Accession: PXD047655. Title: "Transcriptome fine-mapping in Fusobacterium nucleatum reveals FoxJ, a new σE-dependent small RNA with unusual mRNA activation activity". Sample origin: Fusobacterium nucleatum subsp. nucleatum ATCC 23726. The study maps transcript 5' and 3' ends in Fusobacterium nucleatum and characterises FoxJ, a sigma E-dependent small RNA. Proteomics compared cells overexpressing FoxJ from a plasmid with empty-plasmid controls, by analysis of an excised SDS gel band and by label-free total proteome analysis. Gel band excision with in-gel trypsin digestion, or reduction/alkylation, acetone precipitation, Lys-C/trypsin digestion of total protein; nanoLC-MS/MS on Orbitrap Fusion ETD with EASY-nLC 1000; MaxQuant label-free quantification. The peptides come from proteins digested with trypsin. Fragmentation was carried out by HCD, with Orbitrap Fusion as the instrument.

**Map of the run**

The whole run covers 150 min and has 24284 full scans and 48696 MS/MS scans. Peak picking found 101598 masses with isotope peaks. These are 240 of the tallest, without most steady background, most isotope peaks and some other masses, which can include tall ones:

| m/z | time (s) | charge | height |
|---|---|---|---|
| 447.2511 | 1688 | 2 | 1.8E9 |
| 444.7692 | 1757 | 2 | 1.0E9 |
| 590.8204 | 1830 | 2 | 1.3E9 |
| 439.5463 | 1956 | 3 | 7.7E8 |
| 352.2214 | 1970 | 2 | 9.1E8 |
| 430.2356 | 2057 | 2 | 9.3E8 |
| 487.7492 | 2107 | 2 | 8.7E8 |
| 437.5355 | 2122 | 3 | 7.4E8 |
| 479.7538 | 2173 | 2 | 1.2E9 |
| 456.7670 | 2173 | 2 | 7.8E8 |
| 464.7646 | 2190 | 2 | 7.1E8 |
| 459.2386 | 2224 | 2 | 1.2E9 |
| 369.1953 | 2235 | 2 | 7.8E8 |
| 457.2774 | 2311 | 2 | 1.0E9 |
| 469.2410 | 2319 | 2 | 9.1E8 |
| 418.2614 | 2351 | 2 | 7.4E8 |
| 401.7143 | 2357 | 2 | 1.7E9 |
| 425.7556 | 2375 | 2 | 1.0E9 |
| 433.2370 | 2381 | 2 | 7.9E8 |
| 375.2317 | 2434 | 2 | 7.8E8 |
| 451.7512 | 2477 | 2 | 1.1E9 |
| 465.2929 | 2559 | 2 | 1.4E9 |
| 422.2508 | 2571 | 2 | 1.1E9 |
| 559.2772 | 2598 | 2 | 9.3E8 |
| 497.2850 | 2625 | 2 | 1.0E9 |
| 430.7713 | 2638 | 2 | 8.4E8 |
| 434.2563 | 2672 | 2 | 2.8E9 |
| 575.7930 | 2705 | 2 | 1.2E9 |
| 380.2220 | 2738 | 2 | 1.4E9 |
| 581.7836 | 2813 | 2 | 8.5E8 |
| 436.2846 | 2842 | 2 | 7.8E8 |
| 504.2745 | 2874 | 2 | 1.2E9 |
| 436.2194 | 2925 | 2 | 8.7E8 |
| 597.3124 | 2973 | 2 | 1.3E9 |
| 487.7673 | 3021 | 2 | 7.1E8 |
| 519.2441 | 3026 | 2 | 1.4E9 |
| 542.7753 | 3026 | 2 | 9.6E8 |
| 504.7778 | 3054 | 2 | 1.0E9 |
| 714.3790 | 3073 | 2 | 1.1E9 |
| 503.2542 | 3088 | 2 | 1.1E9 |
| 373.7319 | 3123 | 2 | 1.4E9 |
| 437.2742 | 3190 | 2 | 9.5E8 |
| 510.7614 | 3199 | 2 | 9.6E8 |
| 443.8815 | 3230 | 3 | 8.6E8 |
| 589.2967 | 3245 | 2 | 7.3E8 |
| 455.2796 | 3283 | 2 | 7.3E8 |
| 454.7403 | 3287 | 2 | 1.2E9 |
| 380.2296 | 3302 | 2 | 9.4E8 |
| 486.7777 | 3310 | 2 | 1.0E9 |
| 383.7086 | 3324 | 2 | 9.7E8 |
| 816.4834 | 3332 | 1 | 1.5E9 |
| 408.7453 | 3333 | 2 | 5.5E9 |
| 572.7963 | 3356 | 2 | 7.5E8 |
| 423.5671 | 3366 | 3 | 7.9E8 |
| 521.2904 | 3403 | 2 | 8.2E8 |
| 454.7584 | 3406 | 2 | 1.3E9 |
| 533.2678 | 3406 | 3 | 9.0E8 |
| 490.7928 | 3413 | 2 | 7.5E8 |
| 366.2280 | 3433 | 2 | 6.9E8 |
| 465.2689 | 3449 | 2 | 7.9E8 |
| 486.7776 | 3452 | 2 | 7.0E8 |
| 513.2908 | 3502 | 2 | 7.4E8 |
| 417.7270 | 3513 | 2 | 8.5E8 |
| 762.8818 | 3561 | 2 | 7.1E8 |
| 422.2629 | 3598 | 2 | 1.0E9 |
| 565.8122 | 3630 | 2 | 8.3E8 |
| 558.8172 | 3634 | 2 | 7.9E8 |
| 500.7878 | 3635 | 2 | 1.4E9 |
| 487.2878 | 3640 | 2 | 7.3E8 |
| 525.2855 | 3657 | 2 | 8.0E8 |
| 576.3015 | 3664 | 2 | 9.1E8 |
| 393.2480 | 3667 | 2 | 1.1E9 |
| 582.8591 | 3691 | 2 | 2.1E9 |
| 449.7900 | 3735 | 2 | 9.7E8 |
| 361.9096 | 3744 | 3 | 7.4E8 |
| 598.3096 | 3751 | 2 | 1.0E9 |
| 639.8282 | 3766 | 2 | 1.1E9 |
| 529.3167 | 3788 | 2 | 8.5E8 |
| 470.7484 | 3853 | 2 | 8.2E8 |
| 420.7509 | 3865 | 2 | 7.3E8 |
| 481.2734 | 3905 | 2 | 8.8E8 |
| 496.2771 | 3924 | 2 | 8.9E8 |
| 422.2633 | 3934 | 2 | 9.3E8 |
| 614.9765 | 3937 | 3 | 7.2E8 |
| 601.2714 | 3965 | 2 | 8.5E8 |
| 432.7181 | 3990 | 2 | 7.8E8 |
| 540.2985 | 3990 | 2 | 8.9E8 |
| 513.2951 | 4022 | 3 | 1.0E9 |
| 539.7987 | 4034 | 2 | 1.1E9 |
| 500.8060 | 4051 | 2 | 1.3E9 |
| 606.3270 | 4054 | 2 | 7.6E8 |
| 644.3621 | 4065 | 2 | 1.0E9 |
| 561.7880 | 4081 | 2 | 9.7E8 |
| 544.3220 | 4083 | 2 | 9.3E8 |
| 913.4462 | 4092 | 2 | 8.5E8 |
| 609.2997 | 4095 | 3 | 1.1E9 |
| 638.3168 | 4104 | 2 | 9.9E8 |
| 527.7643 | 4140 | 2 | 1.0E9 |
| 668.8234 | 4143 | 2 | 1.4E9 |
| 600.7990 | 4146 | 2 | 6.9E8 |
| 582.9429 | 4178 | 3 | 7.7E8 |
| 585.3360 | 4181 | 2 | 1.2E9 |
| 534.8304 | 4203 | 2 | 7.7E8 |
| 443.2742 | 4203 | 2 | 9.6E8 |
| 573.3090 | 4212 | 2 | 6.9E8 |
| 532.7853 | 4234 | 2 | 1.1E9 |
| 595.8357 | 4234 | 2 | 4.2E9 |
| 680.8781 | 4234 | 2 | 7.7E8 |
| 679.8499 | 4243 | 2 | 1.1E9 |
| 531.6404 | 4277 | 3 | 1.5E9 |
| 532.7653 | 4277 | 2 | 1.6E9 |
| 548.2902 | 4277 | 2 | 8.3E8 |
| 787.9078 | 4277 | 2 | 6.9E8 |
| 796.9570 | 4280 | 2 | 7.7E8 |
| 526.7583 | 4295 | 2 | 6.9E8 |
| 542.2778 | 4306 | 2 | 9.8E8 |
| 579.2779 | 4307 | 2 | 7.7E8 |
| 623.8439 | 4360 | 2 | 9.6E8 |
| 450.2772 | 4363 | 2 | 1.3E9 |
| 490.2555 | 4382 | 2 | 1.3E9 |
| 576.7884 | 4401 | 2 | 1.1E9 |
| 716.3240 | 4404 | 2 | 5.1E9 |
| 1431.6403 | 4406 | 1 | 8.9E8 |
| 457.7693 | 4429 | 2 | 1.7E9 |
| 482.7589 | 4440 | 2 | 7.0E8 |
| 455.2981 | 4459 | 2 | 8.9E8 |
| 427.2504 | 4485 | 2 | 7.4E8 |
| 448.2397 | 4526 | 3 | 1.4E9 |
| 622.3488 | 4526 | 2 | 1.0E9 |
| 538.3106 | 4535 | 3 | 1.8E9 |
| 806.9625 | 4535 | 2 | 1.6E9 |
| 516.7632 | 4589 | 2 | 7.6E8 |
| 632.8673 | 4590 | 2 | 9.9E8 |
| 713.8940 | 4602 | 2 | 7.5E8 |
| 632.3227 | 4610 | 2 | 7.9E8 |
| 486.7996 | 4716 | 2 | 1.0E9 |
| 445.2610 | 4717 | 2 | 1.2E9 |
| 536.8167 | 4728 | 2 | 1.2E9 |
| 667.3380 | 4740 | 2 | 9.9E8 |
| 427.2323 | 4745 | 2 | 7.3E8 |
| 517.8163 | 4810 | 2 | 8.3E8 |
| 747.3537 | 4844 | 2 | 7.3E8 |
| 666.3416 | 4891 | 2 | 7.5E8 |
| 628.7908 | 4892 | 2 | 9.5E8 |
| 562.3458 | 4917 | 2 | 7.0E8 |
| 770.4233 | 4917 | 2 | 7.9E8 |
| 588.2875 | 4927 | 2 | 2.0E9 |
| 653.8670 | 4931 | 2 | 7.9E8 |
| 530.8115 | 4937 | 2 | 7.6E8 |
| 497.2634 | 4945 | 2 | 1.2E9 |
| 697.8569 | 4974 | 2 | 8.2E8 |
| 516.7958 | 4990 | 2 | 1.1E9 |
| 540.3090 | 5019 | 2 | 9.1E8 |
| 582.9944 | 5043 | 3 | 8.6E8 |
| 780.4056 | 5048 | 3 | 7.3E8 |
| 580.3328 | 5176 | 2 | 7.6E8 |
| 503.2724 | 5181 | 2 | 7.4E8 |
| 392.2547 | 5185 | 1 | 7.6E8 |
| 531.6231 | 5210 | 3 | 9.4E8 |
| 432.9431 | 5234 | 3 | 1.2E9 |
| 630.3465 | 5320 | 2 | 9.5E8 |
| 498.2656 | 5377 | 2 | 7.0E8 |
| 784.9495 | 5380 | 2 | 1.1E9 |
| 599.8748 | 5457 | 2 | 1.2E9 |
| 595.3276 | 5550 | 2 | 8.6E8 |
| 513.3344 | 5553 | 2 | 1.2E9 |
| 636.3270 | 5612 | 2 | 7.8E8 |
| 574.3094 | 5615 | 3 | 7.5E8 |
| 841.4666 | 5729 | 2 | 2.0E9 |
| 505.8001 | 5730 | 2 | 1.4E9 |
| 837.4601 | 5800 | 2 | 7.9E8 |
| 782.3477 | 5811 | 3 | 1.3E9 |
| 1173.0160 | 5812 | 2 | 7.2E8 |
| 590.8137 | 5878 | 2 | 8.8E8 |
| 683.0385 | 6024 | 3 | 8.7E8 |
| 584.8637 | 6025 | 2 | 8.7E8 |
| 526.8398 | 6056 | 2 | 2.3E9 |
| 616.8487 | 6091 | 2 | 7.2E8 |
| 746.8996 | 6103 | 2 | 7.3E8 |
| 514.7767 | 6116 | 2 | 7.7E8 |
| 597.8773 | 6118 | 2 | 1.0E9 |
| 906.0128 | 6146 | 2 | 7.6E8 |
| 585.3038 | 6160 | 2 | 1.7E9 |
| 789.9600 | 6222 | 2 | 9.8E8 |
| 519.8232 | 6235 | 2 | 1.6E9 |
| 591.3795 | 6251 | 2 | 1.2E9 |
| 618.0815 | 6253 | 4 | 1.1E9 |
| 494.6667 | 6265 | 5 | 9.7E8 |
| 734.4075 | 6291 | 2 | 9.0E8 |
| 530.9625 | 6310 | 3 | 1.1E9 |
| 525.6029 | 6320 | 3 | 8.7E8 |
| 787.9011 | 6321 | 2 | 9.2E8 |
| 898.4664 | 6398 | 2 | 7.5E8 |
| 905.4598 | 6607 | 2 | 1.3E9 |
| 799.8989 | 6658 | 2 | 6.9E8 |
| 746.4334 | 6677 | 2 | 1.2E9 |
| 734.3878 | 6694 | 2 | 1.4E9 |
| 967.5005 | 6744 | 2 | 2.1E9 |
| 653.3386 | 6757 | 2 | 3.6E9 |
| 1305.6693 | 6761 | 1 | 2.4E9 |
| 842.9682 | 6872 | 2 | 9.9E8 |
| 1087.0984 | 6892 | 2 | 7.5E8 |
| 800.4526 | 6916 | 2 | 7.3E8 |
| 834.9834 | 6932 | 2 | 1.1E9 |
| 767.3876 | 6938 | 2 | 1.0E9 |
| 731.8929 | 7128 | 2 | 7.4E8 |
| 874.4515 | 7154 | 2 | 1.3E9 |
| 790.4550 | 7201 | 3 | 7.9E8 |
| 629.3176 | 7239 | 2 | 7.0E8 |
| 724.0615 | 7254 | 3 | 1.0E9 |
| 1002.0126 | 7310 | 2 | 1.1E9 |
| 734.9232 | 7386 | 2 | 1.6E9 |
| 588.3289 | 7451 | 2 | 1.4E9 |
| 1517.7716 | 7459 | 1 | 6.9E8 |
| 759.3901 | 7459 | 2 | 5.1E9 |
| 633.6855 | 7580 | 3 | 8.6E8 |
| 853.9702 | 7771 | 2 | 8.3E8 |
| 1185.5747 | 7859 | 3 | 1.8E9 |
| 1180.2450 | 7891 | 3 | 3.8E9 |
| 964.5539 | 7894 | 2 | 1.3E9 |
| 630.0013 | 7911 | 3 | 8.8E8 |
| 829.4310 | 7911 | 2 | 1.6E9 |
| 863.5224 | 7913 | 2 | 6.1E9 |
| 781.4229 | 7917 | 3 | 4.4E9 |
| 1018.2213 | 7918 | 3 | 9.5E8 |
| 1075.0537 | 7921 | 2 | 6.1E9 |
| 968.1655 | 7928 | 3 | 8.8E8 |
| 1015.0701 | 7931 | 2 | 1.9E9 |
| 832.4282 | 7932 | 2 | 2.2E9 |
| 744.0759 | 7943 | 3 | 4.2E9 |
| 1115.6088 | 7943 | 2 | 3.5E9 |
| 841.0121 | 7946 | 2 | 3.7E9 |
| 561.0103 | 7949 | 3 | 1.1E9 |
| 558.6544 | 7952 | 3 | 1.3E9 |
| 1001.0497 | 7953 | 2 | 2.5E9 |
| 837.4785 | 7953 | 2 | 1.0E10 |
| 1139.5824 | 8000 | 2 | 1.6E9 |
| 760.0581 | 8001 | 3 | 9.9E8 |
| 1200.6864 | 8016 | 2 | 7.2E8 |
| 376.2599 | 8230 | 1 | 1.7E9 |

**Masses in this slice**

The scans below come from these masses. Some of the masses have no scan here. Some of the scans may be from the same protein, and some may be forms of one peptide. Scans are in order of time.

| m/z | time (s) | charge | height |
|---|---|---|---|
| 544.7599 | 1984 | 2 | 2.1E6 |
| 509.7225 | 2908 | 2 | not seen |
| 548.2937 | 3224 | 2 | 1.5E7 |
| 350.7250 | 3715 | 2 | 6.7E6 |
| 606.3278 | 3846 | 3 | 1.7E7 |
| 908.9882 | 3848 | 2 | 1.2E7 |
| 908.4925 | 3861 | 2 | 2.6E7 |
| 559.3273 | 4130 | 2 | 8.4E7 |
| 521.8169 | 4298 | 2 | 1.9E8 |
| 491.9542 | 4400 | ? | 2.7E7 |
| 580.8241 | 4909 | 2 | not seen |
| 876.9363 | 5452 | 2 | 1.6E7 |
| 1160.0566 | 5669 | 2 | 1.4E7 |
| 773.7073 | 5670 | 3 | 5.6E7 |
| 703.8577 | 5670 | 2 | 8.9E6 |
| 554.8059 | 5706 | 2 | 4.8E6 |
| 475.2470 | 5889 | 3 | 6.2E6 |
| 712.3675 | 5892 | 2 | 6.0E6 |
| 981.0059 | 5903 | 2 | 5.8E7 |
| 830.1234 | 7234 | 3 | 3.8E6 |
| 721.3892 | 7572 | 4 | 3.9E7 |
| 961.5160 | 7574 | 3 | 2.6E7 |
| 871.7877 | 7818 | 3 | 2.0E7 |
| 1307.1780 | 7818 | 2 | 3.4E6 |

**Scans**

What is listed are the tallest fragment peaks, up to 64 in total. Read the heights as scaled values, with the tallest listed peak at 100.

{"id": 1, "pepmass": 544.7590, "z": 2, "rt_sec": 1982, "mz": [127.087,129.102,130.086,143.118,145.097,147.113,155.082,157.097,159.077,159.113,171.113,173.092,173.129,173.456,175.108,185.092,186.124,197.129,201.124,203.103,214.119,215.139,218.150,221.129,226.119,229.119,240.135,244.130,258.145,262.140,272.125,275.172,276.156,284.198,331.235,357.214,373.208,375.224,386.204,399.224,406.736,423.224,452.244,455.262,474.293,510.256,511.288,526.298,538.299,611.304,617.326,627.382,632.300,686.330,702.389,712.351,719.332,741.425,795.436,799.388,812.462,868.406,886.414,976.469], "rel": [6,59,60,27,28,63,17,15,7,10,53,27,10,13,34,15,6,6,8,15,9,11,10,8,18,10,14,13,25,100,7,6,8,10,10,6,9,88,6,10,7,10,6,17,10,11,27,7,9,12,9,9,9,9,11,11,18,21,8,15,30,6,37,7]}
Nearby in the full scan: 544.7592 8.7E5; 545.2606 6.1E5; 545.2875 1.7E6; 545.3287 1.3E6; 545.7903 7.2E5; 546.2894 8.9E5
Peptide: TTSSTTSFEK
How sure: 99%
Runners-up: none
Source protein: MORN repeat protein (HMPREF0397_0885, D5RCF0)
Fragment assignments: 262.140: a3 | 147.113: y1 | 130.086: y1-17 | 129.102: y1-18 | 886.414: y8 | 175.108: a2 | 258.145: y2-18 | 185.092: b2-18 | 203.103: b2 | 799.388: y7 | 611.304: y5 | 510.256: y4 | 712.351: y6 | 423.224: y3 | 276.156: y2 | 272.125: b3-18 | 868.406: y8-18

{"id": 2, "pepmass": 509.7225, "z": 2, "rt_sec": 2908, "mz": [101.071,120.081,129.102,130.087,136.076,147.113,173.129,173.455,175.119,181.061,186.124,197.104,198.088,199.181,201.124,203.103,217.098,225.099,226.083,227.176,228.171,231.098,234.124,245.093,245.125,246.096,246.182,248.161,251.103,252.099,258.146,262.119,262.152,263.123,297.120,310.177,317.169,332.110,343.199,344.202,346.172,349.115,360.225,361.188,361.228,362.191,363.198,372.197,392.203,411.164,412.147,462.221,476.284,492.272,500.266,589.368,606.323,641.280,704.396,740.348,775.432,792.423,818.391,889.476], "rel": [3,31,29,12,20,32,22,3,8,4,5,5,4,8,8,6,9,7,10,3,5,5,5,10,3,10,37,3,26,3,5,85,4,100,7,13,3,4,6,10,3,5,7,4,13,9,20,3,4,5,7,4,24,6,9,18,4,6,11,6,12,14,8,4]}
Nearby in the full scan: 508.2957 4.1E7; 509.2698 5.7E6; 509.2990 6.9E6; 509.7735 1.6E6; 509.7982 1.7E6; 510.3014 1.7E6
Peptide: DYVTDDYK
How sure: 75%
Runners-up: none
Source protein: Uncharacterized protein (HMPREF0397_1321, D5RDN6), if the peptide is right
Fragment assignments: 147.113: y1 | 129.102: y1-18 | 251.103: a2 | 136.076: Imm-Y | 310.177: y2 | 130.087: y1-17 | 641.280: y5 | 740.348: y6
Probably co-isolated: QNADILTSR (2+, m/z 509.27): 175.119: y1 | 262.152: y2 | 363.198: y3 | 476.284: y4 | 589.368: y5 | 704.396: y6 | 775.432: y7 | 889.476: y8

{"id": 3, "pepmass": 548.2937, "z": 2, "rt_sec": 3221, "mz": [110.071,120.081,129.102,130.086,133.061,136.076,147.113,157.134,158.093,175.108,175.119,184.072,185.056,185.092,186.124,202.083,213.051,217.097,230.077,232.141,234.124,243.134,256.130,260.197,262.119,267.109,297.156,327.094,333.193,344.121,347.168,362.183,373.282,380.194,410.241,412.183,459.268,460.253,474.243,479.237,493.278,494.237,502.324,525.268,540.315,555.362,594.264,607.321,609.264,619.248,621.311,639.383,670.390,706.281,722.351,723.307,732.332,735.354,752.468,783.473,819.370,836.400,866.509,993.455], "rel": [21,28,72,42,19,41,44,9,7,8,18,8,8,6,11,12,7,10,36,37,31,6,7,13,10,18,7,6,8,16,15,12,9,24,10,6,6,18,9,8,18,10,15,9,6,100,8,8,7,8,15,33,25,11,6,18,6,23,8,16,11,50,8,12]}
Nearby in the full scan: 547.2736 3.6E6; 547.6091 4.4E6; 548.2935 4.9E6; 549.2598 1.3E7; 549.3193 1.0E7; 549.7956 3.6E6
Peptide: NDNIHELIK
How sure: 99%
Runners-up: none
Source protein: Uncharacterized protein (HMPREF0397_1321, D5RDN6)
Fragment assignments: 129.102: y1-18 | 147.113: y1 | 130.086: y1-17 | 230.077: b2 | 639.383: y5 | 380.194: internal IHE | 110.071: Imm-H | 723.307: b6 | 493.278: internal IHEL | 344.121: b3 | 502.324: y4 | 260.197: y2 | 362.183: internal IHE-18 | 202.083: a2 | 706.281: b6-17 | 819.370: b7-17 | 494.237: internal NIHE | 373.282: y3 | 594.264: b5 | 866.509: y7 | 752.468: y6 | 213.051: b2-17 | 327.094: b3-17
Probably co-isolated: NFTNFNNAR (2+, m/z 549.26): 175.119: y1 | 262.119: b2 | 474.243: y4 | 621.311: y5 | 735.354: y6 | 836.400: y7

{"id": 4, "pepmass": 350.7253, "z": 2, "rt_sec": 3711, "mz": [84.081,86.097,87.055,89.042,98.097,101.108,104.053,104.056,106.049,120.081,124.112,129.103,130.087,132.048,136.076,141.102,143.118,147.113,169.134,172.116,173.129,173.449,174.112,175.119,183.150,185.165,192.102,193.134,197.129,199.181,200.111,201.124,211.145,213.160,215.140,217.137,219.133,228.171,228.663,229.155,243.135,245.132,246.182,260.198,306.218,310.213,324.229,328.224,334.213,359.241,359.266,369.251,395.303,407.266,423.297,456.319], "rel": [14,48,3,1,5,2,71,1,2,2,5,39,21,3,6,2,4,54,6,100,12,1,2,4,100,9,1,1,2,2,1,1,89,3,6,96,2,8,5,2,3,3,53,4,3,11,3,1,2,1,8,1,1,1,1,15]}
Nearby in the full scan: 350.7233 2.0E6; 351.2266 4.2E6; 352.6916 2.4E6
Peptide: no reliable match

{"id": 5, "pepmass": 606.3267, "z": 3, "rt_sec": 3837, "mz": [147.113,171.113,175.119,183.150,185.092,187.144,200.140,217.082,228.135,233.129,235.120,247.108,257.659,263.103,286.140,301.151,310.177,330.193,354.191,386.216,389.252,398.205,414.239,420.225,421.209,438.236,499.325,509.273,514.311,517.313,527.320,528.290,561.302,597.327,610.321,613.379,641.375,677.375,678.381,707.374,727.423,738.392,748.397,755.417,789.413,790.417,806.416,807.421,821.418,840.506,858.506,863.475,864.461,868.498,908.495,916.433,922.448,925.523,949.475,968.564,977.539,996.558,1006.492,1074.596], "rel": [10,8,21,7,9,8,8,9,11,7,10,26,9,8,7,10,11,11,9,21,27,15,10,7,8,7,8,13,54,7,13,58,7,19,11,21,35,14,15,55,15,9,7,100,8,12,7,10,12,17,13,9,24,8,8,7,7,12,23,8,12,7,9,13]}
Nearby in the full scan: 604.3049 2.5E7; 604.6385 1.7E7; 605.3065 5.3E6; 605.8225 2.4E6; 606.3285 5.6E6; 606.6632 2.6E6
Peptide: RLSGNLNIGANPTAQYK
How sure: 99%
Runners-up: none
Source protein: Outer membrane protein transport protein, Ompp1/FadL/TodX family (HMPREF0397_0080, D5RA45)
Fragment assignments: 755.417: b7 | 528.290: b5 | 707.374: y6 | 641.375: b6 | 949.475: y9 | 613.379: a6 | 840.506: a8 | 727.423: a7 | 398.205: internal PTAQ | 509.273: y4 | 821.418: y7 | 925.523: b9 | 310.177: y2 | 610.321: y5 | 228.135: internal NL | 147.113: y1 | 301.151: internal TAQ | 354.191: y6^2 | 738.392: b7-17 | 171.113: internal IG | 200.140: internal NL-28 | 868.498: b8 | 421.209: y3-17 | 968.564: a10 | 908.495: b9-17 | 996.558: b10 | 438.236: y3 | 420.225: y3-18

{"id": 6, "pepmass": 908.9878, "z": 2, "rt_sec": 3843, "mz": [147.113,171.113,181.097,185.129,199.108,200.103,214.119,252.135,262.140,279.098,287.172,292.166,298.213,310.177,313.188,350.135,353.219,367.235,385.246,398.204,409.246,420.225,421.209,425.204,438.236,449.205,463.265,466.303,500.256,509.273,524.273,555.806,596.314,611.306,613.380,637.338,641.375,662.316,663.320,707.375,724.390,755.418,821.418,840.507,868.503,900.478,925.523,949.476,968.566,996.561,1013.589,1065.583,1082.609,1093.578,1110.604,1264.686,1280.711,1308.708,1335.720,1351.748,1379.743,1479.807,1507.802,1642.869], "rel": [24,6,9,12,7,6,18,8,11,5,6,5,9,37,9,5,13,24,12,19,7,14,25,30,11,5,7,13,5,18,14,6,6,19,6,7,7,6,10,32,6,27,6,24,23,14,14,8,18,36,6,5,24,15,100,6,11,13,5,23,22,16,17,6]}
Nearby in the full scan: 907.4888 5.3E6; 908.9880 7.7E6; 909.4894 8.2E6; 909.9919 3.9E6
The same neutral mass as scan 5, at another charge and at about the same time. The peaks in common include scan 5's b10, y1, y2, y3, y4, y6, y7 and y9.
Peptide: RLSGNLNIGANPTAQYK
How sure: 99%
Runners-up: none
Source protein: Outer membrane protein transport protein, Ompp1/FadL/TodX family (HMPREF0397_0080, D5RA45)
Fragment assignments: 1110.604: b11 | 310.177: y2 | 996.561: b10 | 707.375: y6 | 755.418: b7 | 421.209: y3-17 | 840.507: a8 | 147.113: y1 | 1082.609: a11 | 868.503: b8 | 1351.748: a14 | 1379.743: b14 | 398.204: internal PTAQ | 968.566: a10 | 509.273: y4 | 1507.802: b15 | 1479.807: a15 | 1093.578: b11-17 | 420.225: y3-18 | 900.478: precursor-17^2 | 925.523: b9 | 1308.708: b13 | 1280.711: a13 | 438.236: y3 | 181.097: internal PT-18 | 949.476: y9 | 199.108: internal PT | 463.265: b9^2 | 641.375: b6 | 555.806: b11^2 | 200.103: internal AQ | 1642.869: y16-18 | 613.380: a6 | 821.418: y7 | 171.113: internal IG | 292.166: y2-18

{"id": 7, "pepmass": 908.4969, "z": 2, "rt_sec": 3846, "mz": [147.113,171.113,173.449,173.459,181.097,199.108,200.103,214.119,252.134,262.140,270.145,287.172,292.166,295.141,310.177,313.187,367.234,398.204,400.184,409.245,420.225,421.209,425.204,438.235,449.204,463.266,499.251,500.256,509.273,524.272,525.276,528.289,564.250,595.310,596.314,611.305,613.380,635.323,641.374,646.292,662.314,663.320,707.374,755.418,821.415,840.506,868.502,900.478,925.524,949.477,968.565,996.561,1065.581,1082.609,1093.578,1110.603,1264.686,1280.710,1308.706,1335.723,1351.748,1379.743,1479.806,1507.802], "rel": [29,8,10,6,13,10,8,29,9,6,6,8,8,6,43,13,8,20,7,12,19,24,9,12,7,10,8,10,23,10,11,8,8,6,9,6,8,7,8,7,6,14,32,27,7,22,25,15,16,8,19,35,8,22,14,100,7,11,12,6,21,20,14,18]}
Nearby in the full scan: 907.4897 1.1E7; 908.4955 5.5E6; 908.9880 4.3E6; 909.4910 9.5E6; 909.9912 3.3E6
Peptide: KLNGNLNIGANPTAQYK
How sure: 90%
Runners-up: none
Source protein: a variant or close relative of Outer membrane protein transport protein, Ompp1/FadL/TodX family (HMPREF0397_0080, D5RA45)
Fragment assignments: 310.177: y2 | 707.374: y6 | 147.113: y1 | 421.209: y3-17 | 509.273: y4 | 420.225: y3-18 | 438.235: y3 | 292.166: y2-18 | 949.477: y9 | 821.415: y7

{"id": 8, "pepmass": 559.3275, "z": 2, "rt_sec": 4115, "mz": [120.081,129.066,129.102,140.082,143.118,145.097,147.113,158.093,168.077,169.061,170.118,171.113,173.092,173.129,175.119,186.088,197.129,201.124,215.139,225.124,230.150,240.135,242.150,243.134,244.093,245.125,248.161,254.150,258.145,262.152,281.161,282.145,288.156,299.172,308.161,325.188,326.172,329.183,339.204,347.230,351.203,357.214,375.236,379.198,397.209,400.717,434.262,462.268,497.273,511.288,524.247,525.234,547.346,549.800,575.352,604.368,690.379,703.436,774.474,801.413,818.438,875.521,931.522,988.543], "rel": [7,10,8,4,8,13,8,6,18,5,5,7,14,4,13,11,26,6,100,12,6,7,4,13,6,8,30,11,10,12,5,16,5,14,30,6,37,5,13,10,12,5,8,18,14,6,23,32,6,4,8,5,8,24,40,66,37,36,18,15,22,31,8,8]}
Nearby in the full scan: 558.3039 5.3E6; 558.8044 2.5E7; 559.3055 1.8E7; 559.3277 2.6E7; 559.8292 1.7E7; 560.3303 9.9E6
Peptide: EITAVGLSVTK
How sure: 99%
Runners-up: none
Source protein: Outer membrane protein transport protein, Ompp1/FadL/TodX family (HMPREF0397_0080, D5RA45)
Fragment assignments: 215.139: a2 | 604.368: y6 | 326.172: b3-18 | 703.436: y7 | 875.521: y9 | 248.161: y2 | 434.262: y4 | 774.474: y8 | 173.092: internal TA | 397.209: b4-18 | 145.097: internal TA-28 | 243.134: b2 | 225.124: b2-18 | 347.230: y3 | 258.145: internal GLS | 147.113: y1 | 143.118: internal AV-28 | 129.102: y1-18 | 547.346: y5 | 171.113: internal AV | 240.135: internal GLS-18 | 230.150: y2-18 | 201.124: internal LS | 357.214: internal VGLS | 288.156: internal SVT | 329.183: internal TAVG | 173.129: internal LS-28
Probably co-isolated: QGLQDLSISR (2+, m/z 558.81): 175.119: y1 | 186.088: b2 | 262.152: y2 | 299.172: b3 | 375.236: y3 | 462.268: y4 | 575.352: y5 | 690.379: y6 | 818.438: y7 | 931.522: y8 | 988.543: y9

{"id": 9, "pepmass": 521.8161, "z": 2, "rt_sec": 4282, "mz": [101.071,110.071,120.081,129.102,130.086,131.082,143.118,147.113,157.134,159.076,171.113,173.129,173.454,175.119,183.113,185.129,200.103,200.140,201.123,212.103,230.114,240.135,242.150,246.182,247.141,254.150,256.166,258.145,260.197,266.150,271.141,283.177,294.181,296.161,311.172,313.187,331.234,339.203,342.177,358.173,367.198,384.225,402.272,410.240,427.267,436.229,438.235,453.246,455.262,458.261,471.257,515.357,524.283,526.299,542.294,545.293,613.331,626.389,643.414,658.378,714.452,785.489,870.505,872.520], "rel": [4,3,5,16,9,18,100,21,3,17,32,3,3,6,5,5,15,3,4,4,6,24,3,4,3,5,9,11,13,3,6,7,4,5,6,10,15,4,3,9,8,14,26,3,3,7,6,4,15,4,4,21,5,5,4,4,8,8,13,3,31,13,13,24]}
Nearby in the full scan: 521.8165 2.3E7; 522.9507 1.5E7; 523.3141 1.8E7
Peptide: GLSAAQIAAIK
How sure: 99%
Runners-up: none
Source protein: Outer membrane protein transport protein, Ompp1/FadL/TodX family (HMPREF0397_0080, D5RA45)
Fragment assignments: 143.118: a2 | 171.113: b2 | 714.452: y7 | 402.272: y4 | 872.520: y9 | 240.135: b3-18 | 147.113: y1 | 515.357: y5 | 131.082: internal SA-28 | 159.076: internal SA | 129.102: y1-18 | 331.234: y3 | 200.103: internal AQ | 384.225: internal AAQI | 260.197: y2 | 643.414: y6 | 785.489: y8 | 258.145: b3 | 313.187: internal AQI | 358.173: internal SAAQ | 256.166: internal IAA | 130.086: y1-17 | 626.389: y6-17 | 271.141: internal AAQ | 311.172: b4-18 | 230.114: internal SAA | 183.113: internal LS-18 | 185.129: internal IA | 212.103: internal SAA-18 | 101.071: Imm-Q | 201.123: internal LS | 242.150: internal QI | 173.129: internal LS-28 | 157.134: internal IA-28

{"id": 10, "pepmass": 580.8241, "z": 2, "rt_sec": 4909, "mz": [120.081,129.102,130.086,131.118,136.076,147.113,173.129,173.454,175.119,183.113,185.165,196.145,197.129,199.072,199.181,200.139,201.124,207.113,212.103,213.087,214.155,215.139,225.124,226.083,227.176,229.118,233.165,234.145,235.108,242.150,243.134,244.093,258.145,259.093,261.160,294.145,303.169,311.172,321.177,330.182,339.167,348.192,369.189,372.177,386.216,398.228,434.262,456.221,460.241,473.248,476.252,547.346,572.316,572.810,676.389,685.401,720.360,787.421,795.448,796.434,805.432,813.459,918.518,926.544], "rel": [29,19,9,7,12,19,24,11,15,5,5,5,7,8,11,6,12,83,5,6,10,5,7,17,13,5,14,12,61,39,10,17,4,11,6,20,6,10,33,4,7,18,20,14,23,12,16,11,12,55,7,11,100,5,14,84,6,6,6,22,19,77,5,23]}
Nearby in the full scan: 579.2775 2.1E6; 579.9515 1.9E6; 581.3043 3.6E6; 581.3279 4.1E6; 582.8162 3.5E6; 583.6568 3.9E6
Peptide: SFIQIVSPNR
How sure: 99%
Runners-up: none
Source protein: histidine kinase (HMPREF0397_1447, D5RE12)
Fragment assignments: 572.316: y5 | 685.401: y6 | 207.113: a2 | 813.459: y7 | 235.108: b2 | 473.248: y4 | 242.150: internal IQ | 120.081: Imm-F | 386.216: y3 | 926.544: y8 | 796.434: y7-17 | 369.189: y3-17 | 348.192: b3 | 175.119: y1 | 233.165: internal FI-28 | 398.228: y7-18^2 | 456.221: y4-17 | 214.155: internal IQ-28 | 476.252: b4 | 261.160: internal FI | 795.448: y7-18 | 212.103: internal PN | 330.182: b3-18
Probably co-isolated: ENIEEIISSK (2+, m/z 581.30): 147.113: y1 | 234.145: y2 | 244.093: b2 | 321.177: y3 | 434.262: y4 | 547.346: y5 | 676.389: y6 | 805.432: y7 | 918.518: y8

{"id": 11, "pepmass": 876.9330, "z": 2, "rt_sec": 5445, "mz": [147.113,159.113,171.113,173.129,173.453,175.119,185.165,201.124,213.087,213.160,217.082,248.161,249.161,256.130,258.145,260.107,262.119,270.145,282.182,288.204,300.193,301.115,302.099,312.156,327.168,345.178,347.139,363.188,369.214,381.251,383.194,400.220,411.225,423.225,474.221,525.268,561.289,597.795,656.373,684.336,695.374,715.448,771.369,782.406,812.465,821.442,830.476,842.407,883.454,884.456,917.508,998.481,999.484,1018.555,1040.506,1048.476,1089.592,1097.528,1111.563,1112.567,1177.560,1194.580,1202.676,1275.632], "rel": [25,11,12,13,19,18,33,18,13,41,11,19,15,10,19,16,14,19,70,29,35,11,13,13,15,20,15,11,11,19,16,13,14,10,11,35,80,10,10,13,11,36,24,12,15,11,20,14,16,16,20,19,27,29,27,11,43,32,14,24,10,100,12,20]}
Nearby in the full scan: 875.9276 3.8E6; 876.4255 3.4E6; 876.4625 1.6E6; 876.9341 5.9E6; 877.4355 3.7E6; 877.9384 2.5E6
Peptide: VLSVC[Carbamidomethyl]PGPTASNFFEK
How sure: 99%
Runners-up: none
Source protein: Oxidoreductase, short chain dehydrogenase/reductase family protein (HMPREF0397_1018, D5RCT3)
Fragment assignments: 1194.580: y11 | 282.182: b3-18 | 213.160: b2 | 300.193: b3 | 185.165: a2 | 1097.528: y10 | 1040.506: y9 | 147.113: y1 | 771.369: y6 | 258.145: y2-18 | 381.251: b4-18 | 270.145: internal PTA | 347.139: internal SVC[Carbamidomethyl] | 327.168: internal GPTA | 842.407: y7 | 684.336: y5 | 423.225: y3 | 1177.560: y11-17 | 597.795: y11^2 | 256.130: internal GPT

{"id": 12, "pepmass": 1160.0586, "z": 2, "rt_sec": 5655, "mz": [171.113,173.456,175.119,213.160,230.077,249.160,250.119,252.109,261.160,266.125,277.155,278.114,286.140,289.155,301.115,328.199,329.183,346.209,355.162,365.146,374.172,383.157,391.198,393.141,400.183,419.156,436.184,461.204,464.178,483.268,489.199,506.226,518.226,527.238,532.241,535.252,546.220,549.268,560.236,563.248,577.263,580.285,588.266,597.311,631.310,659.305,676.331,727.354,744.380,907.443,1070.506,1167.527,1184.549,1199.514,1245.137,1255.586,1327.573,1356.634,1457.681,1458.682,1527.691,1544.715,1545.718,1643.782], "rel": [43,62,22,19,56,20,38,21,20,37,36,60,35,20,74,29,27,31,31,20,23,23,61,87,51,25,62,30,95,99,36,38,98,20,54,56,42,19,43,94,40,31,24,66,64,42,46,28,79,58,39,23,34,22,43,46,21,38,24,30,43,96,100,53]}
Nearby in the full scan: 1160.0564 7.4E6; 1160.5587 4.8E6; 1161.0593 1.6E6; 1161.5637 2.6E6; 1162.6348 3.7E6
Peptide: VADNYLVSTTANYYFNHQAK
How sure: 99%
Runners-up: none
Source protein: Outer membrane protein transport protein, Ompp1/FadL/TodX family (HMPREF0397_0080, D5RA45)
Fragment assignments: 1545.718: y13+i | 483.268: y4 | 1544.715: y13 | 464.178: internal ADNY | 563.248: b5 | 393.141: internal DNY | 744.380: y6 | 301.115: internal ADN | 597.311: y5 | 391.198: internal NYL | 278.114: internal NY | 907.443: y7 | 535.252: a5 | 230.077: internal DN | 1643.782: y14 | 400.183: b4 | 676.331: b6 | 1255.586: y10 | 171.113: b2 | 1527.691: y13-17 | 546.220: b5-17 | 659.305: b6-17 | 1070.506: y8 | 506.226: internal DNYL | 1356.634: y11 | 250.119: internal NY-28 | 266.125: internal HQ | 277.155: internal YL | 286.140: b3 | 1184.549: y9 | 580.285: y5-17 | 346.209: y3 | 1458.682: y12+i | 328.199: y3-18 | 727.354: y6-17 | 329.183: y3-17 | 1457.681: y12 | 1167.527: y9-17 | 383.157: b4-17 | 252.109: internal NH | 527.238: internal FNHQ | 249.160: internal YL-28 | 213.160: internal LV

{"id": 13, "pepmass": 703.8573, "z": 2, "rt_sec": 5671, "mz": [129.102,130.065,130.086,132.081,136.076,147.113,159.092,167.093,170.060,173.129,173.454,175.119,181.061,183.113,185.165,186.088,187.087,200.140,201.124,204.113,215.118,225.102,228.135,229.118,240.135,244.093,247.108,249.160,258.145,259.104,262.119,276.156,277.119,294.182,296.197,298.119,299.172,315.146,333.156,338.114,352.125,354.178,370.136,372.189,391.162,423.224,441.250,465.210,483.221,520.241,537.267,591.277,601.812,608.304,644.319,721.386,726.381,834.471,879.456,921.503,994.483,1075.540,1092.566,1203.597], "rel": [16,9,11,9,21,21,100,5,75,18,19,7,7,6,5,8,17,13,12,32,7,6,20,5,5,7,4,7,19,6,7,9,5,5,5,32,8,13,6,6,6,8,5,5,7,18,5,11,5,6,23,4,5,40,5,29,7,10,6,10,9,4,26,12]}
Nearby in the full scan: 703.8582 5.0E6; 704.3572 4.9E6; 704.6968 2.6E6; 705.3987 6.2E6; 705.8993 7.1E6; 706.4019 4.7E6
Peptide: WQGNSIIANFEK
How sure: 99%
Runners-up: none
Source protein: Uncharacterized protein (HMPREF0397_1321, D5RDN6)
Fragment assignments: 159.092: Imm-W | 608.304: y5 | 298.119: b2-17 | 721.386: y6 | 1092.566: y10 | 537.267: y4 | 147.113: y1 | 258.145: y2-18 | 173.129: internal SI-28 | 423.224: y3 | 129.102: y1-18 | 315.146: b2 | 201.124: internal SI | 1203.597: y11-17 | 130.086: y1-17 | 834.471: y7 | 921.503: y8 | 276.156: y2 | 299.172: internal IAN | 186.088: internal QG | 391.162: internal NFE | 262.119: internal NF | 183.113: internal SI-18 | 333.156: internal ANF | 259.104: internal GNS | 520.241: y4-17 | 372.189: internal GNSI | 277.119: internal FE | 601.812: y11-18^2 | 1075.540: y10-17 | 591.277: y5-17

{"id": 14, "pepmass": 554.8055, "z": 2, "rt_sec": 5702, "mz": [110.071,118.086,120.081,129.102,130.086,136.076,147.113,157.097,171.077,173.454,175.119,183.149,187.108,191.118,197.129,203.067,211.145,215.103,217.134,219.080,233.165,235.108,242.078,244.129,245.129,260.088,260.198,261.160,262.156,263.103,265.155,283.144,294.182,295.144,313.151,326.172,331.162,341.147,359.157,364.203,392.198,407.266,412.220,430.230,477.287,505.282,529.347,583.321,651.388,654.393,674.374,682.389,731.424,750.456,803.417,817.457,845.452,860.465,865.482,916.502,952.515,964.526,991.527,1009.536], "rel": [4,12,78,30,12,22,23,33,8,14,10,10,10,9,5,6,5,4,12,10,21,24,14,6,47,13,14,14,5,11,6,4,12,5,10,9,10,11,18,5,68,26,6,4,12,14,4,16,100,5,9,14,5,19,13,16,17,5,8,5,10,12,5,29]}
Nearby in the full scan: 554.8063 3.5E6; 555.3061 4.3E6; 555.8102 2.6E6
Peptide: VGSDVPFFIK
How sure: 99%
Runners-up: none
Source protein: 4-diphosphocytidyl-2-C-methyl-D-erythritol kinase (ispE, D5RE54)
Fragment assignments: 651.388: y5 | 120.081: Imm-F | 392.198: internal PFF | 245.129: internal PF | 157.097: b2 | 129.102: a2 | 1009.536: y9 | 407.266: y3 | 147.113: y1 | 233.165: internal FI-28 | 750.456: y6 | 359.157: b4 | 261.160: internal FI | 260.198: y2 | 505.282: internal PFFI | 242.078: internal GSD-18 | 260.088: internal GSD | 130.086: y1-17 | 217.134: internal PF-28 | 341.147: b4-18 | 187.108: internal DV-28 | 331.162: a4 | 952.515: y8 | 865.482: y7 | 203.067: internal SD | 244.129: b3 | 991.527: y9-18 | 197.129: internal VP | 295.144: internal FF | 215.103: internal DV

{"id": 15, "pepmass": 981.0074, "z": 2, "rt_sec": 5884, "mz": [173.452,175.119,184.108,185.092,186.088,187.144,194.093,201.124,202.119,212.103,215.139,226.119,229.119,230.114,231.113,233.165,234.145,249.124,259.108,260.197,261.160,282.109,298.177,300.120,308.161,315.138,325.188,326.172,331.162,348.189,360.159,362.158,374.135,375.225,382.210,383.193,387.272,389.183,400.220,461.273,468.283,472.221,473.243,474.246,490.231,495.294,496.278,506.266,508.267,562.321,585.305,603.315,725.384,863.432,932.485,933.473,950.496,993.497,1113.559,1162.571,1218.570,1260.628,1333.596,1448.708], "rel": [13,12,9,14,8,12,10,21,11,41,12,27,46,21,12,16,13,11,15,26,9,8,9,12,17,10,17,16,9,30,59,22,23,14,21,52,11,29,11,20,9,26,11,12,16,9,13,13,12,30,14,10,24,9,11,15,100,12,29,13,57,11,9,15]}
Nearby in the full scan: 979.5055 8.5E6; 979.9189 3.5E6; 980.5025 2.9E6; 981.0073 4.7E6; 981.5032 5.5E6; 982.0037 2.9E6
Peptide: QTIGLSTFYPQYTINSK
How sure: 99%
Runners-up: none
Source protein: Outer membrane protein transport protein, Ompp1/FadL/TodX family (HMPREF0397_0080, D5RA45)
Fragment assignments: 950.496: y8 | 383.193: b4-17 | 212.103: b2-18 | 348.189: y3 | 562.321: y5 | 389.183: internal YPQ | 1113.559: y9 | 226.119: internal PQ | 725.384: y6 | 201.124: internal LS | 382.210: b4-18 | 230.114: b2 | 461.273: y4 | 325.188: b3-18 | 326.172: b3-17 | 490.231: internal PQYT | 933.473: y8-17 | 1448.708: y12 | 234.145: y2 | 506.266: internal QYTI | 496.278: b5-17 | 231.113: internal TF-18 | 993.497: b9-18 | 215.139: internal TI | 187.144: internal TI-28 | 400.220: b4 | 1260.628: y10 | 932.485: y8-18 | 249.124: internal TF | 202.119: a2 | 603.315: internal PQYTI | 331.162: y3-17 | 495.294: b5-18
Probably co-isolated: EFDAYDPEEMTEDVIR (2+, m/z 979.92): 175.119: y1 | 387.272: y3 | 863.432: y7 | 1218.570: y10 | 1333.596: y11

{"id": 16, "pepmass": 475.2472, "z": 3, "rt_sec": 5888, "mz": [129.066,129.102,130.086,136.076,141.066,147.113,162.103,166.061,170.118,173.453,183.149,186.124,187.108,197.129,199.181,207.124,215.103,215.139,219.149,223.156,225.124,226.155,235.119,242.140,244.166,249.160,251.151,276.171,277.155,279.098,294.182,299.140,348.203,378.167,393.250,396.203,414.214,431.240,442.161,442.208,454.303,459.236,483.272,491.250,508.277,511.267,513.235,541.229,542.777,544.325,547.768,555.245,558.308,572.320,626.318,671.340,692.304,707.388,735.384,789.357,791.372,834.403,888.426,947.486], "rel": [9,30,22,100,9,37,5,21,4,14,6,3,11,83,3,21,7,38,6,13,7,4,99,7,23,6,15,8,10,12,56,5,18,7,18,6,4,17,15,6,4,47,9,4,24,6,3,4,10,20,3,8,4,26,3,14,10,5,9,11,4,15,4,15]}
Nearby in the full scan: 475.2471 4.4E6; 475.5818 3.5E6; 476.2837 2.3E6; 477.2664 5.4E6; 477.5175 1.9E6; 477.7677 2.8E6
Peptide: ELPHLYYDVFK
How sure: 99%
Runners-up: none
Source protein: Uncharacterized protein (HMPREF0397_1321, D5RDN6)
Fragment assignments: 136.076: Imm-Y | 235.119: internal PH | 197.129: y3^2 | 294.182: y2 | 459.236: b4-18 | 215.139: a2 | 147.113: y1 | 129.102: y1-18 | 572.320: b5-18 | 508.277: y4 | 130.086: y1-17 | 207.124: internal PH-28 | 348.203: internal LPH | 393.250: y3 | 947.486: y7 | 442.161: internal YYD | 834.403: y6 | 251.151: internal HL | 671.340: y5 | 223.156: internal HL-28 | 279.098: internal YD | 187.108: internal DV-28 | 789.357: internal PHLYYD | 277.155: y2-17 | 542.777: y8^2 | 735.384: b6-18 | 276.171: y2-18 | 555.245: internal LYYD | 378.167: internal YDV | 215.103: internal DV | 225.124: b2-18 | 511.267: internal PHLY | 491.250: y4-17 | 541.229: internal YYDV | 414.214: internal HLY

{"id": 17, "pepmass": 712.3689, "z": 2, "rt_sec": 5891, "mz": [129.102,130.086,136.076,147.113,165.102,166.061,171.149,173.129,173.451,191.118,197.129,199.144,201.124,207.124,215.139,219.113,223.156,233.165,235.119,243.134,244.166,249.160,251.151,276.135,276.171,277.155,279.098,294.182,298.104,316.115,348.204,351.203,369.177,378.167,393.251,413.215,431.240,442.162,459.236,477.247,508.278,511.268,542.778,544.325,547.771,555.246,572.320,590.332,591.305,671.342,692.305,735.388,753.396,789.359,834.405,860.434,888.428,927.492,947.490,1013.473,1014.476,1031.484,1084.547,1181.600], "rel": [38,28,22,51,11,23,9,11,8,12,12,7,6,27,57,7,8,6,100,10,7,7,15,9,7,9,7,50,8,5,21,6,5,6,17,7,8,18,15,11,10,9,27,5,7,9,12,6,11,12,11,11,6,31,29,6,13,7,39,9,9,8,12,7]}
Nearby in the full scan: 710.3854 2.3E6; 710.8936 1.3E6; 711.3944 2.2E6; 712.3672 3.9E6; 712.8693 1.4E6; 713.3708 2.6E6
Same neutral mass as scan 16, at another charge and at about the same time. Shared peaks include that scan's y1, y2, y3, y4, y5, y6, y7 and y8^2.
Peptide: ELPHLYYDVFK
How sure: 99%
Runners-up: none
Source protein: Uncharacterized protein (HMPREF0397_1321, D5RDN6)
Fragment assignments: 235.119: internal PH | 215.139: a2 | 147.113: y1 | 294.182: y2 | 947.490: y7 | 129.102: y1-18 | 789.359: internal PHLYYD | 834.405: y6 | 130.086: y1-17 | 207.124: internal PH-28 | 542.778: y8^2 | 136.076: Imm-Y | 348.204: internal LPH | 442.162: internal YYD | 393.251: y3 | 459.236: b4-18 | 251.151: internal HL | 671.342: y5 | 572.320: b5-18 | 1084.547: y8 | 735.388: b6-18 | 477.247: b4 | 591.305: y9^2 | 508.278: y4 | 243.134: b2 | 555.246: internal LYYD | 277.155: y2-17 | 511.268: internal PHLY | 1014.476: b8-18+i | 1013.473: b8-18 | 223.156: internal HL-28 | 1031.484: b8 | 279.098: internal YD | 1181.600: y9 | 276.171: y2-18 | 590.332: b5 | 378.167: internal YDV | 753.396: b6

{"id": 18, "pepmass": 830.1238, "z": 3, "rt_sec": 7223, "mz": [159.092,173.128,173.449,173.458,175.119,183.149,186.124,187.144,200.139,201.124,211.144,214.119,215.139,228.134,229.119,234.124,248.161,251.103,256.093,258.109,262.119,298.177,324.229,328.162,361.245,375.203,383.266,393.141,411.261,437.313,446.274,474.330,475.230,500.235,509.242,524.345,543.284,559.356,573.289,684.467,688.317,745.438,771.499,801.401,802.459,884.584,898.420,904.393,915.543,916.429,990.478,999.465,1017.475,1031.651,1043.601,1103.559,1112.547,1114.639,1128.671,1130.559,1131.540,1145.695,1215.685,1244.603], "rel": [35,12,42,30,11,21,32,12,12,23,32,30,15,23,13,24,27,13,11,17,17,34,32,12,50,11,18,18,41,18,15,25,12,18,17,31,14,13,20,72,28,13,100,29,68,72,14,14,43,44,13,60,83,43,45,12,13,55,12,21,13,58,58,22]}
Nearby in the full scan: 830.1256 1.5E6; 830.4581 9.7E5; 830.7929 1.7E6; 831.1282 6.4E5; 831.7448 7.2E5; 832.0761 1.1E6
Peptide: LSDKEDLDTINVNFISPLILTK
How sure: 99%
Runners-up: none
Source protein: Oxidoreductase, short chain dehydrogenase/reductase family protein (HMPREF0397_1018, D5RCT3)
Fragment assignments: 771.499: y7 | 1017.475: b9 | 684.467: y6 | 884.584: y8 | 999.465: b9-18 | 1145.695: y10 | 361.245: y3 | 916.429: b8 | 1031.651: y9 | 411.261: internal ISPL | 298.177: internal ISP | 186.124: internal NV-28 | 324.229: internal PLI | 211.144: internal PL | 214.119: internal NV | 801.401: b7 | 688.317: b6 | 248.161: y2 | 474.330: y4 | 234.124: internal NF-28 | 228.134: internal IN | 201.124: b2 | 1244.603: b11 | 183.149: internal PL-28 | 1130.559: b10 | 573.289: b5 | 500.235: b9-18^2 | 437.313: internal PLIL | 509.242: b9^2 | 262.119: internal NF | 215.139: internal TI | 898.420: b8-18 | 1112.547: b10-18 | 229.119: internal DL | 200.139: internal IN-28 | 328.162: internal NVN | 187.144: internal TI-28 | 1128.671: y10-17 | 475.230: internal NVNF | 173.128: a2 | 375.203: internal NFI

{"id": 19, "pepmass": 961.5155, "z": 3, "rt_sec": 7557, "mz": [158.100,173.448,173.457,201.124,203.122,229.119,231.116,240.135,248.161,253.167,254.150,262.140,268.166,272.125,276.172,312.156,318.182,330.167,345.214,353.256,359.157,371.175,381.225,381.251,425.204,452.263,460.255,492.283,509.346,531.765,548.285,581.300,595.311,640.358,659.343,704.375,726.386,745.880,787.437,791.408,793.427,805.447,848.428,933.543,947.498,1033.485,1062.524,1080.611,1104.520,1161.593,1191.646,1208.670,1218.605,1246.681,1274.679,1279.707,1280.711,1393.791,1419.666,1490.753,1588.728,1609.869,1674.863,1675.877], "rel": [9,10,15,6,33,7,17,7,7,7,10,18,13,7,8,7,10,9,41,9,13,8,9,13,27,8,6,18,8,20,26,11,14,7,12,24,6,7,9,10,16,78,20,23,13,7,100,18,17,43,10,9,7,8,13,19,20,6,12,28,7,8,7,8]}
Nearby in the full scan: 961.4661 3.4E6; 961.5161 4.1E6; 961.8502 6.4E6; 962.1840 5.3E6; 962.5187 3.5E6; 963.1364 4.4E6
Peptide: LRYDGVSGVDVLTDLAQFKPLGIYDK
How sure: 99%
Runners-up: none
Source protein: Outer membrane protein transport protein, Ompp1/FadL/TodX family (HMPREF0397_0080, D5RA45)
Fragment assignments: 1062.524: b10 | 805.447: y7 | 1161.593: b11 | 1490.753: b14 | 425.204: y3 | 548.285: b4 | 704.375: b6 | 933.543: y8 | 531.765: b10^2 | 848.428: b8 | 1280.711: y11+i | 1279.707: y11 | 1080.611: y9 | 262.140: y2 | 595.311: y5 | 947.498: b9 | 359.157: internal DGVS | 381.251: internal PLGI | 1274.679: b12 | 268.166: internal PLG | 659.343: internal PLGIYD | 581.300: b11^2 | 1191.646: y10-17 | 791.408: b7 | 330.167: internal LTD | 1208.670: y10 | 787.437: y7-18 | 1246.681: a12 | 276.172: internal FK | 1675.877: b16+i | 229.119: internal DL | 253.167: b2-17 | 745.880: b14^2 | 312.156: internal LTD-18 | 1674.863: b16 | 640.358: y11^2 | 272.125: internal DGV | 460.255: internal LAQF | 201.124: internal DL-28
Probably co-isolated: MVGTLSDIAC[Carbamidomethyl]FSFFPTK (2+, m/z 960.97): 231.116: b2 | 248.161: y2 | 345.214: y3 | 492.283: y4 | 726.386: y6 | 1033.485: y8 | 1104.520: y9 | 1419.666: y12

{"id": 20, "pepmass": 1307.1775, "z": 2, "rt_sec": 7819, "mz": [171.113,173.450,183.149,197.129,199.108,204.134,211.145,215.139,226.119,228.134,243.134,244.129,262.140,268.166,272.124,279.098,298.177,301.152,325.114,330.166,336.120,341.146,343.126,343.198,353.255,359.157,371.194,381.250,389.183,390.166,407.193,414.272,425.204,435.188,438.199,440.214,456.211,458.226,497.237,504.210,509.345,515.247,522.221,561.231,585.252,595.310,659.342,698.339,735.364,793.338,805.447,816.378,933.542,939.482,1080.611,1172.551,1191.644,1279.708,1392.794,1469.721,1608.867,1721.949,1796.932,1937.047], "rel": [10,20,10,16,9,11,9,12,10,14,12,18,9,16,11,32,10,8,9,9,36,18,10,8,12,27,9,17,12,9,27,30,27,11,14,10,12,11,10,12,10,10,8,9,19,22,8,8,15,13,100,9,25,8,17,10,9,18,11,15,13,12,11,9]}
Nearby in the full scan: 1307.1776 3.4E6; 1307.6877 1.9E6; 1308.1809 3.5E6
Compared with scan 19, this peptide measures about 269.18 Da lighter. Recurring here: that scan's y2, y3, y5, y7, y8, y9 and y11. Shifted by that mass: that scan's b4 to 279.098 (b2 here), b6 to 435.188 (b4 here), b7 to 522.221 (b5 here), b10 to 793.338 (b8 here).
Peptide: YDGVSGVDVLTDLAQFKPLGIYDK
How sure: 99%
Runners-up: none
Source protein: Outer membrane protein transport protein, Ompp1/FadL/TodX family (HMPREF0397_0080, D5RA45)
Fragment assignments: 805.447: y7 | 336.120: b3 | 279.098: b2 | 359.157: internal DGVS | 425.204: y3 | 407.193: y3-18 | 933.542: y8 | 595.310: y5 | 1279.708: y11 | 244.129: y2-18 | 381.250: internal PLGI | 1080.611: y9 | 268.166: internal PLG | 197.129: internal LT-18 | 1608.867: y14 | 793.338: b8 | 1721.949: y15 | 504.210: b5-18 | 215.139: internal LT | 272.124: internal DGV | 1392.794: y12 | 435.188: b4 | 171.113: internal LG | 183.149: internal PL-28 | 262.140: y2 | 371.194: internal GVDV | 561.231: b6-18 | 1191.644: y10-17 | 330.166: internal LTD | 211.145: internal PL | 343.198: internal VSGV | 659.342: internal PLGIYD | 522.221: b5 | 301.152: internal GVSG

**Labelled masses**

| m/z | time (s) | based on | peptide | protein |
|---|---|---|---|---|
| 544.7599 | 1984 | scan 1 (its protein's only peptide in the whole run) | TTSSTTSFEK | MORN repeat protein (D5RCF0) (rests on one peptide) |
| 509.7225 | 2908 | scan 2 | DYVTDDYK (uncertain) | Uncharacterized protein (D5RDN6), if the peptide is right |
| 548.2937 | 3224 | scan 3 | NDNIHELIK | Uncharacterized protein (D5RDN6) |
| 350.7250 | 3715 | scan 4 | unlabelled | - |
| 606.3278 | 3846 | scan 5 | RLSGNLNIGANPTAQYK | Outer membrane protein transport protein, Ompp1/FadL/TodX family (D5RA45) |
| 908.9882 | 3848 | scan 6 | RLSGNLNIGANPTAQYK | Outer membrane protein transport protein, Ompp1/FadL/TodX family (D5RA45) |
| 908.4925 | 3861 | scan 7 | KLNGNLNIGANPTAQYK | a variant or close relative of Outer membrane protein transport protein, Ompp1/FadL/TodX family (D5RA45) |
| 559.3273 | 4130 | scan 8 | EITAVGLSVTK | Outer membrane protein transport protein, Ompp1/FadL/TodX family (D5RA45) |
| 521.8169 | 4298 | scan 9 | GLSAAQIAAIK | Outer membrane protein transport protein, Ompp1/FadL/TodX family (D5RA45) |
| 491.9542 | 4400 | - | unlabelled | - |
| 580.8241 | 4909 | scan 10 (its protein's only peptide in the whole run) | SFIQIVSPNR | histidine kinase (D5RE12) (rests on one peptide) |
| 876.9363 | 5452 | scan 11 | VLSVC[Carbamidomethyl]PGPTASNFFEK | Oxidoreductase, short chain dehydrogenase/reductase family protein (D5RCT3) |
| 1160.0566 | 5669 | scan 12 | VADNYLVSTTANYYFNHQAK | Outer membrane protein transport protein, Ompp1/FadL/TodX family (D5RA45) |
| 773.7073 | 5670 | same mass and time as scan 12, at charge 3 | VADNYLVSTTANYYFNHQAK | Outer membrane protein transport protein, Ompp1/FadL/TodX family (D5RA45) |
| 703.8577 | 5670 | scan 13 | WQGNSIIANFEK | Uncharacterized protein (D5RDN6) |
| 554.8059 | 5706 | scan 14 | VGSDVPFFIK | ispE |
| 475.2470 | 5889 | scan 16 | ELPHLYYDVFK | Uncharacterized protein (D5RDN6) |
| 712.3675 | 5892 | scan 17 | ELPHLYYDVFK | Uncharacterized protein (D5RDN6) |
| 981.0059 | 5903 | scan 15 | QTIGLSTFYPQYTINSK | Outer membrane protein transport protein, Ompp1/FadL/TodX family (D5RA45) |
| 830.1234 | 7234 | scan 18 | LSDKEDLDTINVNFISPLILTK | Oxidoreductase, short chain dehydrogenase/reductase family protein (D5RCT3) |
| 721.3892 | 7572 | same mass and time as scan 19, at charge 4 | LRYDGVSGVDVLTDLAQFKPLGIYDK | Outer membrane protein transport protein, Ompp1/FadL/TodX family (D5RA45) |
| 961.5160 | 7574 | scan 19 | LRYDGVSGVDVLTDLAQFKPLGIYDK | Outer membrane protein transport protein, Ompp1/FadL/TodX family (D5RA45) |
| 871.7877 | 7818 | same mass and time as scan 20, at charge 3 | YDGVSGVDVLTDLAQFKPLGIYDK | Outer membrane protein transport protein, Ompp1/FadL/TodX family (D5RA45) |
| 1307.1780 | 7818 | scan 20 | YDGVSGVDVLTDLAQFKPLGIYDK | Outer membrane protein transport protein, Ompp1/FadL/TodX family (D5RA45) |

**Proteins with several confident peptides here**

- Scans 3, 13, 16 and 17: 3 peptides of Uncharacterized protein (HMPREF0397_1321, D5RDN6). These scans cover residues 131-141, 264-272 and 473-484 of its 506 residues. Scan 2 may belong here too.
- Scans 5, 6, 7, 8, 9, 12, 15, 19 and 20: 8 peptides of Outer membrane protein transport protein, Ompp1/FadL/TodX family (HMPREF0397_0080, D5RA45) or of its close relatives.
- Scans 11 and 18: 2 peptides of Oxidoreductase, short chain dehydrogenase/reductase family protein (HMPREF0397_1018, D5RCT3). These scans cover residues 94-115 and 174-189 of its 257 residues.